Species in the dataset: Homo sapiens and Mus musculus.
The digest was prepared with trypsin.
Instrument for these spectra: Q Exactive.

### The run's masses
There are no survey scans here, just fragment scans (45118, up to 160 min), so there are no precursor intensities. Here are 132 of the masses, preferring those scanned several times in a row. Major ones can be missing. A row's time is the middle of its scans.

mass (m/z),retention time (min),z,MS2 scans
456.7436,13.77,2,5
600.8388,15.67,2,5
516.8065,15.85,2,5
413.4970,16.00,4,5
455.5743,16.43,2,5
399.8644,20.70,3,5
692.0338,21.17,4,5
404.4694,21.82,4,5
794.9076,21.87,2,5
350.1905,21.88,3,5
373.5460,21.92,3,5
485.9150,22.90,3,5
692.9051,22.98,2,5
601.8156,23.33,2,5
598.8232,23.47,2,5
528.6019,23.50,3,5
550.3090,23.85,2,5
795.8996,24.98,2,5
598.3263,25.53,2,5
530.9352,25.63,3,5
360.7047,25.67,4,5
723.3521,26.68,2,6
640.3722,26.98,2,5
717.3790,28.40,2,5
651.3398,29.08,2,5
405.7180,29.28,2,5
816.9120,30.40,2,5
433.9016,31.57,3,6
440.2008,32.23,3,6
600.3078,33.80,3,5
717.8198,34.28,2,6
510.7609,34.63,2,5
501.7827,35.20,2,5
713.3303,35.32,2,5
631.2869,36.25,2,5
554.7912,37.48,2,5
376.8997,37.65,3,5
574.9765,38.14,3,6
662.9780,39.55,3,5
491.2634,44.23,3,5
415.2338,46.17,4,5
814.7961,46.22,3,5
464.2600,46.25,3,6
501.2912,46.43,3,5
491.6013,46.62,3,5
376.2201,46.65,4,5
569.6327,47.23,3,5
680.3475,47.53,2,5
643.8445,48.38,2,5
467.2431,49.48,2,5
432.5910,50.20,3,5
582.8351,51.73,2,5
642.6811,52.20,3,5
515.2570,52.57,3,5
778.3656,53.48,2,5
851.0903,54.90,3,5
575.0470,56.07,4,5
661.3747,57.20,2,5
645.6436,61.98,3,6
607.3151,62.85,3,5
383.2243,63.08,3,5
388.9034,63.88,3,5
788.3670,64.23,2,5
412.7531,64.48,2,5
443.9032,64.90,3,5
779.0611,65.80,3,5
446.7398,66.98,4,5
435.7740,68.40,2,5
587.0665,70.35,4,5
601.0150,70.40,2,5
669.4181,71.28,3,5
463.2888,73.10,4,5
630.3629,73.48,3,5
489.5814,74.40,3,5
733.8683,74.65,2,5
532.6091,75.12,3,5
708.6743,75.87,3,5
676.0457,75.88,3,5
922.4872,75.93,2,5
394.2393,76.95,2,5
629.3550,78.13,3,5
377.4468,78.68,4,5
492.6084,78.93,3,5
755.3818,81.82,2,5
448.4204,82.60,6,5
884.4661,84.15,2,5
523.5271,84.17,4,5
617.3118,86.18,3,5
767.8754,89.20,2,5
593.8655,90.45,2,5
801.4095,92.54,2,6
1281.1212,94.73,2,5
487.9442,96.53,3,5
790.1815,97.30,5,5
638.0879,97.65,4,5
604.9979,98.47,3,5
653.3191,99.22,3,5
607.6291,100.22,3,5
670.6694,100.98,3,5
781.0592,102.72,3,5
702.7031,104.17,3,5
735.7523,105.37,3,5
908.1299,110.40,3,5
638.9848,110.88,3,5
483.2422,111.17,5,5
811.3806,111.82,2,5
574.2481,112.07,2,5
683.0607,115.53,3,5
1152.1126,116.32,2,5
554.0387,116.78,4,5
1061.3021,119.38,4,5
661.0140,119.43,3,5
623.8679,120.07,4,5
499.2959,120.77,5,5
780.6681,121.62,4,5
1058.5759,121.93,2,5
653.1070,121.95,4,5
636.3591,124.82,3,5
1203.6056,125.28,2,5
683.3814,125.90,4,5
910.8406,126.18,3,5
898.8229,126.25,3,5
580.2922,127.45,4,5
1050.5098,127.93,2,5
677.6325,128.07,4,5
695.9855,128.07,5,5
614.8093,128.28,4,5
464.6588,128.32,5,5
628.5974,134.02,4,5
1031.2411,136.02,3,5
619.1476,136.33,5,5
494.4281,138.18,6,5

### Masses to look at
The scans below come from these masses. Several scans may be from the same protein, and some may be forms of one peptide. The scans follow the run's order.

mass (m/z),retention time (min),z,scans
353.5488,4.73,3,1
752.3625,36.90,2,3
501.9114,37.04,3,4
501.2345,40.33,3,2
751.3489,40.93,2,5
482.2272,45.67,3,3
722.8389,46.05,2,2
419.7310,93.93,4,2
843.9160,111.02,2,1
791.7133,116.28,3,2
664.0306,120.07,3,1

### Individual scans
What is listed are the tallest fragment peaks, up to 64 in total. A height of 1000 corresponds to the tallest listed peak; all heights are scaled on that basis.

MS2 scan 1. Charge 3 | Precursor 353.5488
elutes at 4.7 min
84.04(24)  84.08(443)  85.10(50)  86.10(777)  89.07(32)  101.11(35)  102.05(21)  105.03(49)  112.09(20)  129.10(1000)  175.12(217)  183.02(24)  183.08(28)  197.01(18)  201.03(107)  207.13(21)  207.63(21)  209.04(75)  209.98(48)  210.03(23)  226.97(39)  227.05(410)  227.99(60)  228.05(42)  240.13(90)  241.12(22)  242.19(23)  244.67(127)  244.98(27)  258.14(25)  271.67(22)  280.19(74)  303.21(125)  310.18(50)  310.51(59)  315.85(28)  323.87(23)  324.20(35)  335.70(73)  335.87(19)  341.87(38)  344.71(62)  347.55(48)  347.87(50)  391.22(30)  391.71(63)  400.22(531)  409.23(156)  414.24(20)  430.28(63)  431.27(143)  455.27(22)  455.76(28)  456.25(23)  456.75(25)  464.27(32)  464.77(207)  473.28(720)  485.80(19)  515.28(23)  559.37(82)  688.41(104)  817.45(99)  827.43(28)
Identified fragments:
- y1+, 175.12
- y2+, 303.21
- y3+, 431.27
- y4+, 559.37
- y4++, 280.19
- y5+, 688.41
- y5++, 344.71
- y6+, 817.45
- y6++, 409.23
- y7++, 473.28
- y7+++, 315.85
- b2+, 242.19
- y3-NH3+, 414.24
- y3-NH3++, 207.63
- y4-NH3++, 271.67
- y5-H2O++, 335.70
- y6-H2O++, 400.22
- y7-H2O++, 464.27
- y7-NH3++, 464.77
- precursor-H2O+++, 347.55
- precursor-NH3+++, 347.87
- int KE-H2O, 240.13
- int KE, 258.14
- int KEEK, 515.28
- immonium E-H2O, 84.04
- immonium K-NH3, 84.08
- immonium L/I, 86.10
- immonium K, 101.11
- immonium E, 102.05
- immonium R-NH3, 112.09
Rank 1: LKEEKQKR
Confidence: very high

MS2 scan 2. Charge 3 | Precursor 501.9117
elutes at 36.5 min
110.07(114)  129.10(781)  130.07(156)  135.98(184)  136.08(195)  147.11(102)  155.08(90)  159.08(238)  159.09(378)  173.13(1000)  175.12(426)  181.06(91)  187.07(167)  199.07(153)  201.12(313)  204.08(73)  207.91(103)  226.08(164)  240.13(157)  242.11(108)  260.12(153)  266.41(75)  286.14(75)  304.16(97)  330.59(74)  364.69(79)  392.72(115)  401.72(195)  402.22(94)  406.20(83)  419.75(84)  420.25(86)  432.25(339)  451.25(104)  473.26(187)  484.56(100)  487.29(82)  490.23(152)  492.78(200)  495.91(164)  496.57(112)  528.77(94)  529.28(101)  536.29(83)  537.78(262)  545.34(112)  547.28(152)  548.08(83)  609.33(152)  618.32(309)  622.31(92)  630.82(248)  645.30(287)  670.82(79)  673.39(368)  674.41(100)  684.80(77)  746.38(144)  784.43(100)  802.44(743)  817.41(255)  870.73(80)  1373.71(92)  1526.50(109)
Identified fragments:
- y1+, 175.12
- y2+, 304.16
- y3+, 432.25
- y4+, 547.28
- y5+, 618.32
- y6+, 746.38
- y7+, 817.41
- y8++, 473.26
- y9++, 537.78
- y10++, 630.82
- y6-H2O++, 364.69
- y9-H2O++, 528.77
- y10-NH3++, 622.31
- b2-H2O+, 226.08
- precursor-H2O+++, 495.91
- immonium W, 159.09
Rank 1: ENWEKAQADKER
Confidence: very high

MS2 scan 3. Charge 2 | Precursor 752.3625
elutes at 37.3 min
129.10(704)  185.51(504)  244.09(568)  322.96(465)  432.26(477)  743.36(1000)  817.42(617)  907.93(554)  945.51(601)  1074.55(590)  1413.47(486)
Identified fragments:
- y3+, 432.26
- y7+, 817.42
- y8+, 945.51
- y9+, 1074.55
- b2+, 244.09
- precursor-H2O++, 743.36
Rank 1: ENWEKAQADKER
Confidence: high

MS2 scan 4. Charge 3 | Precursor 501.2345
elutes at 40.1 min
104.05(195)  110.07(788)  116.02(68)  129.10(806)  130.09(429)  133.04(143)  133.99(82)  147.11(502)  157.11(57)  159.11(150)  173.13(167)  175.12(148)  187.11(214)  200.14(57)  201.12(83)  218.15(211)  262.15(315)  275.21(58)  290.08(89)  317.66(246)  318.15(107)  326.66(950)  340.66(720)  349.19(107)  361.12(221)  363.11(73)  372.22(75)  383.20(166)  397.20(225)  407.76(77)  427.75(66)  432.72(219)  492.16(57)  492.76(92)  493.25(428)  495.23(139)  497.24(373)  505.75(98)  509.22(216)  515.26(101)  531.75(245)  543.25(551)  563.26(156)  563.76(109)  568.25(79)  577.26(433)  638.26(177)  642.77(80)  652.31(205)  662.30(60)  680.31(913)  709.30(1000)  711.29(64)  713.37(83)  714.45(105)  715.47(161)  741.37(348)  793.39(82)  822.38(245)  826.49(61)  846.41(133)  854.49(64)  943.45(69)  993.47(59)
Identified fragments:
- y1+, 147.11
- y2+, 218.15
- y3+, 349.19
- y4+, 509.22
- y5+, 638.26
- y6+, 709.30
- y7+, 822.38
- b4+, 543.25
- b5+, 680.31
- b5++, 340.66
- b6+, 793.39
- b6++, 397.20
- b7++, 432.72
- b8+, 993.47
- b8++, 497.24
- b9++, 577.26
- b10++, 642.77
- y1-H2O+, 129.10
- y1-NH3+, 130.09
- y2-H2O+, 200.14
- y2-NH3+, 201.12
- b5-H2O+, 662.30
- b7-H2O+, 846.41
- b9-H2O++, 568.25
- a5+, 652.31
- precursor-H2O+++, 495.23
- int EC(cam), 290.08
- int AEC(cam), 361.12
- int C(cam)MA, 363.11
- int AEC(cam)M, 492.16
- immonium M, 104.05
- immonium H, 110.07
- immonium C(cam), 133.04
Rank 1: EREQHIAEC(cam)MAK
Confidence: very high

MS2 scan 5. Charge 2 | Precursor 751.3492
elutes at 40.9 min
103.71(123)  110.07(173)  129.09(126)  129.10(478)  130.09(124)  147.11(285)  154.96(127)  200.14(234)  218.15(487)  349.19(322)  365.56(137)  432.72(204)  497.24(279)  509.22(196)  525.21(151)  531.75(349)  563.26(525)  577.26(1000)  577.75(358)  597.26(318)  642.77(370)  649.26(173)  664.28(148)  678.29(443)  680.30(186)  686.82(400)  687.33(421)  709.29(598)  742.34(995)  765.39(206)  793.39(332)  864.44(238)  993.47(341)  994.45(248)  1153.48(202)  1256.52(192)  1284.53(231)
The same neutral mass as scan 4, at another charge. Recurring here: scan 4's b8++, b9++, b10++, y1+, y2+, y3+, y4+ and y6+.
Identified fragments:
- y1+, 147.11
- y2+, 218.15
- y3+, 349.19
- y4+, 509.22
- y6+, 709.29
- y11++, 686.82
- b5+, 680.30
- b6+, 793.39
- b7+, 864.44
- b7++, 432.72
- b8+, 993.47
- b8++, 497.24
- b9+, 1153.48
- b9++, 577.26
- b10+, 1284.53
- b10++, 642.77
- b11++, 678.29
- y1-H2O+, 129.10
- y1-NH3+, 130.09
- y2-H2O+, 200.14
- a6+, 765.39
- precursor-H2O++, 742.34
- immonium H, 110.07
- y11++ 13C, 687.33
Rank 1: EREQHIAEC(cam)MAK
Confidence: very high

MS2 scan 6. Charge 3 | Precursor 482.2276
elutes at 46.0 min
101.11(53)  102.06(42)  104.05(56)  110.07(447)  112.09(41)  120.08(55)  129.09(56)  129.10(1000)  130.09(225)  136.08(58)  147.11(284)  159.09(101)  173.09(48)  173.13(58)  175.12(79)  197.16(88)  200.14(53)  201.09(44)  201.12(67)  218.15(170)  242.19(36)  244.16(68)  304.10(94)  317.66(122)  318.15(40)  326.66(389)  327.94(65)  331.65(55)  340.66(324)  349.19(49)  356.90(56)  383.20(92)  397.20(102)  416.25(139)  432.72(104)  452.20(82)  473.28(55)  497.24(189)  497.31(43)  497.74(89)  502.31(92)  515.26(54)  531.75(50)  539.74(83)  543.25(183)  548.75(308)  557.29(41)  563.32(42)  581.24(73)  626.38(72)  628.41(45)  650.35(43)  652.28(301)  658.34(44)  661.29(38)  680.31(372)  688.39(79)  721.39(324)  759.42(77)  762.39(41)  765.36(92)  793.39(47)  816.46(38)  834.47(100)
Relative to scan 4, the neutral mass is about 57.02 Da lighter. The peaks in common include that scan's b5++, b6+, b6++, b7++, b8++, y1+, y2+ and y3+. Shifted by that mass, divided by the ion's charge: that scan's b9++ to 548.75, y4+ to 452.20, y5+ to 581.24, y6+ to 652.28, y7+ to 765.36.
Identified fragments:
- y1+, 147.11
- y2+, 218.15
- y3+, 349.19
- y4+, 452.20
- y5+, 581.24
- y6+, 652.28
- y7+, 765.36
- b4+, 543.25
- b5+, 680.31
- b5++, 340.66
- b6+, 793.39
- b6++, 397.20
- b7++, 432.72
- b8++, 497.24
- b9++, 548.75
- y1-H2O+, 129.10
- y1-NH3+, 130.09
- y2-H2O+, 200.14
- y2-NH3+, 201.12
- b5-H2O++, 331.65
- b9-H2O++, 539.74
- a1+, 102.06
- a4+, 515.26
- int AE-CO, 173.09
- int AE, 201.09
- int AEC, 304.10
- immonium K, 101.11
- immonium M, 104.05
- immonium H, 110.07
- immonium R-NH3, 112.09
Rank 1: EREQHIAECMAK
Confidence: very high

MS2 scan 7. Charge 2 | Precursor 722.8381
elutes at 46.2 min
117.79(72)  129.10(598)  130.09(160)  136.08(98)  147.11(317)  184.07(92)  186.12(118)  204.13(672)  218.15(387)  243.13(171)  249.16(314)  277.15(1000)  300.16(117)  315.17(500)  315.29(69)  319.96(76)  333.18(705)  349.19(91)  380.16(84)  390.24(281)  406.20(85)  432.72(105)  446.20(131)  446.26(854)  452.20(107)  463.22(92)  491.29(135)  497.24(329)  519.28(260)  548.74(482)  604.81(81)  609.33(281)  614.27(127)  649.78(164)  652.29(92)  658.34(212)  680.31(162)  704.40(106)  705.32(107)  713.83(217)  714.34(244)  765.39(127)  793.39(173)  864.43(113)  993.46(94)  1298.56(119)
The same neutral mass as scan 6, in a different charge state and at about the same time. Recurring here: scan 6's b7++, b8++, b9++, y1+, y2+, y3+, y4+ and y6+.
Identified fragments:
- y1+, 147.11
- y2+, 218.15
- y3+, 349.19
- y4+, 452.20
- y6+, 652.29
- b5+, 680.31
- b6+, 793.39
- b7+, 864.43
- b7++, 432.72
- b8+, 993.46
- b8++, 497.24
- b9++, 548.74
- b10++, 614.27
- b11+, 1298.56
- b11++, 649.78
- y1-H2O+, 129.10
- y1-NH3+, 130.09
- precursor-H2O++, 713.83
- precursor-NH3++, 714.34
Rank 1: EREQHIAECMAK
Confidence: high

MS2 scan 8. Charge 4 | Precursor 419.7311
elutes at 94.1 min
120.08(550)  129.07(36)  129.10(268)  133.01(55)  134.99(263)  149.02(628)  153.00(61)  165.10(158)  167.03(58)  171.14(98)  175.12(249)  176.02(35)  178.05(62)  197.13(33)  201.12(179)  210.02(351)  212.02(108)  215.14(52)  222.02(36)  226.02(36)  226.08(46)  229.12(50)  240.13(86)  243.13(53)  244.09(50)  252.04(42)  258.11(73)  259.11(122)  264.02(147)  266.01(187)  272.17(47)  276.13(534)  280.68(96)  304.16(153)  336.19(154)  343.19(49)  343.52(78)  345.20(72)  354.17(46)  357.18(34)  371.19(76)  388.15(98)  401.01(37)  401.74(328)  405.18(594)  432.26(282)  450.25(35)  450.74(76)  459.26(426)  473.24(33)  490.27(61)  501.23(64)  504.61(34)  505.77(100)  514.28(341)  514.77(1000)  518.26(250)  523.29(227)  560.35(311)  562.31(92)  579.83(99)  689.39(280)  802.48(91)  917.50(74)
Identified fragments:
- y1+, 175.12
- y2+, 304.16
- y3+, 432.26
- y4+, 560.35
- y4++, 280.68
- y5+, 689.39
- y5++, 345.20
- y6+, 802.48
- y6++, 401.74
- y7+, 917.50
- y7++, 459.26
- y8++, 523.29
- y9++, 579.83
- b2+, 276.13
- b3+, 405.18
- b4+, 518.26
- y4-NH3++, 272.17
- y5-H2O++, 336.19
- y7-H2O++, 450.25
- y7-NH3++, 450.74
- y8-H2O++, 514.28
- y8-NH3++, 514.77
- b2-NH3+, 259.11
- b3-NH3+, 388.15
- b4-NH3+, 501.23
- a4+, 490.27
- int DL-CO, 201.12
- int EL-CO, 215.14
- int DL, 229.12
- int EL, 243.13
- int QD, 244.09
- int QE, 258.11
- int LQD, 357.18
- int QEL, 371.19
- immonium F, 120.08
Rank 1: FQELLQDLEKKER
Confidence: very high

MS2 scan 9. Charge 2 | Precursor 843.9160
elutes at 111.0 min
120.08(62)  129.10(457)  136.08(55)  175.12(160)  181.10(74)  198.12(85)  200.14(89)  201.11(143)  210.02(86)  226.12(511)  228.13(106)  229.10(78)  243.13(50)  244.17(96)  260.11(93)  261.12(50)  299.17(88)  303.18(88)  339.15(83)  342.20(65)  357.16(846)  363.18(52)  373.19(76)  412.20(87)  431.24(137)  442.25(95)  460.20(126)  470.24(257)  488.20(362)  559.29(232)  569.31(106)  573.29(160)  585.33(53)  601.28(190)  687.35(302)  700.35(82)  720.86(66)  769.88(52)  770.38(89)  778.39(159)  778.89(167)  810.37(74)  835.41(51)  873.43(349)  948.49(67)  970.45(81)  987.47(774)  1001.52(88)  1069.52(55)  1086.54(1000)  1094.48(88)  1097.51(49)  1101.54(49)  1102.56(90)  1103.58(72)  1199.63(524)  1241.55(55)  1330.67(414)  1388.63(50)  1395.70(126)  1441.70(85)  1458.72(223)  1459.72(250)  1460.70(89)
Identified fragments:
- y1+, 175.12
- y2+, 303.18
- y3+, 431.24
- y4+, 559.29
- y5+, 687.35
- y6+, 873.43
- y7+, 987.47
- y8+, 1086.54
- y9+, 1199.63
- y10+, 1330.67
- y11+, 1458.72
- y12++, 778.39
- b2+, 229.10
- b3+, 357.16
- b4+, 488.20
- b5+, 601.28
- b6+, 700.35
- y7-NH3+, 970.45
- y8-NH3+, 1069.52
- y11-NH3+, 1441.70
- y12-NH3++, 769.88
- b3-H2O+, 339.15
- a2+, 201.11
- a4+, 460.20
- a5+, 573.29
- int PQ-CO, 198.12
- int PQ, 226.12
- int QM, 260.11
- int QMI, 373.19
- int PQMI, 470.24
- int PQMIV, 569.31
- y12-NH3++ 13C, 770.38
- y12++ 13C, 778.89
- y11+ 13C, 1459.72
Rank 1: MPQMIVNWQQQQR
Confidence: very high

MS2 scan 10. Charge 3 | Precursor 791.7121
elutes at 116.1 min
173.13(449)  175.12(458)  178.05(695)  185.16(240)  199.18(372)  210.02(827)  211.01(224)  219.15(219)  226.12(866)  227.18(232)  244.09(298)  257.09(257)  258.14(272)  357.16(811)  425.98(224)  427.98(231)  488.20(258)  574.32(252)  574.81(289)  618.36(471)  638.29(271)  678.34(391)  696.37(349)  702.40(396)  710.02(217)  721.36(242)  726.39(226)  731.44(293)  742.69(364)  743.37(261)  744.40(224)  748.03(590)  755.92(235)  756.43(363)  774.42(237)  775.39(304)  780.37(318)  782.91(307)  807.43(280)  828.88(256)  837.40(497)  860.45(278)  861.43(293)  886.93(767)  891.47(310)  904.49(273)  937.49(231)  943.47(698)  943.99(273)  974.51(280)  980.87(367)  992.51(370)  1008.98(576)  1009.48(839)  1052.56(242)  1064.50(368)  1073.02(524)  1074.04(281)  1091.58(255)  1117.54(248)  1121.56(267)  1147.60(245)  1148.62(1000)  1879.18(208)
Relative to scan 9, this peptide measures about 686.30 Da heavier. Recurring here: that scan's b3+ and b4+. Moved by the same mass, divided by the ion's charge: scan 9's y1+ to 861.43 (y6+ here), y3+ to 1117.54 (y8+ here), y12++ to 1121.56 (y17++ here).
Identified fragments:
- y6+, 861.43
- y8+, 1117.54
- y11++, 780.37
- y12++, 837.40
- y13++, 886.93
- y14++, 943.47
- y15++, 1008.98
- y16++, 1073.02
- y17++, 1121.56
- y17+++, 748.03
- b3+, 357.16
- b4+, 488.20
- y2-H2O+, 258.14
- y12-NH3++, 828.88
- y16-NH3++, 1064.50
- y15++ 13C, 1009.48
Rank 1: MPQMIVNWQQQQRENWEK
Confidence: very high

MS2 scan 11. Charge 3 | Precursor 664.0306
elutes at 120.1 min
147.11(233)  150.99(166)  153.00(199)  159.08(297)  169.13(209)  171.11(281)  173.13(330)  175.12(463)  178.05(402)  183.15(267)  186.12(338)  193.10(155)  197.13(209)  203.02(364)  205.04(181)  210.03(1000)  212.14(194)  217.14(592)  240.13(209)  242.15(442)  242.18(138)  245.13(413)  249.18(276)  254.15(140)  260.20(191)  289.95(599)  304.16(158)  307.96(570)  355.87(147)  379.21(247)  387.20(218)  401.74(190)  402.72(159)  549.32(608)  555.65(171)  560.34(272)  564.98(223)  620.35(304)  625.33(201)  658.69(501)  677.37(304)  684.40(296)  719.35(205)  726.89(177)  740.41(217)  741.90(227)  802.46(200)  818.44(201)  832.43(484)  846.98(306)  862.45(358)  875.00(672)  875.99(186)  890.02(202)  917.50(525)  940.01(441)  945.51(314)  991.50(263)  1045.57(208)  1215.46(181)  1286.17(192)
Against scan 8, the neutral mass is about 314.17 Da heavier. Shared peaks include that scan's y1+, y2+, y4+, y6+, y6++ and y7+. Shifted by that mass: scan 8's b3+ to 719.35 (b6+ here), b4+ to 832.43 (b7+ here).
Identified fragments:
- y1+, 175.12
- y2+, 304.16
- y4+, 560.34
- y6+, 802.46
- y6++, 401.74
- y7+, 917.50
- y8+, 1045.57
- b2+, 159.08
- b6+, 719.35
- b7+, 832.43
- b8+, 945.51
Rank 1: SARFQELLQDLEKKER
Confidence: very high
Further peaks fit a co-eluting peptide: MLVSGQGPVMENAQGLGFR (3+), giving b2+ 245.13, y3+ 379.21, y5+ 549.32, y6+ 677.37, y8+ 862.45

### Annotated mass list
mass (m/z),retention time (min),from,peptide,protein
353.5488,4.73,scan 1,LKEEKQKR,GADD45GIP1
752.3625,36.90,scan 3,ENWEKAQADKER,GADD45GIP1
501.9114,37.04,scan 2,ENWEKAQADKER,GADD45GIP1
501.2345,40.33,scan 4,EREQHIAEC(cam)MAK,GADD45GIP1
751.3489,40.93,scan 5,EREQHIAEC(cam)MAK,GADD45GIP1
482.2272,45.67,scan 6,EREQHIAECMAK,GADD45GIP1
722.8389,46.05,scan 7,EREQHIAECMAK,GADD45GIP1
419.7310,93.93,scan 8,FQELLQDLEKKER,GADD45GIP1
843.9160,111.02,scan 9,MPQMIVNWQQQQR,GADD45GIP1
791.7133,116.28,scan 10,MPQMIVNWQQQQRENWEK,GADD45GIP1
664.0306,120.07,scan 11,SARFQELLQDLEKKER,GADD45GIP1

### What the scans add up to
- Scans 1, 2, 3, 4, 5, 6, 7, 8, 9, 10 and 11: 7 peptides of Large ribosomal subunit protein mL64 (GADD45GIP1, Q8TAE8). These scans cover residues 116-152, 172-187 and 190-197 of its 222 residues.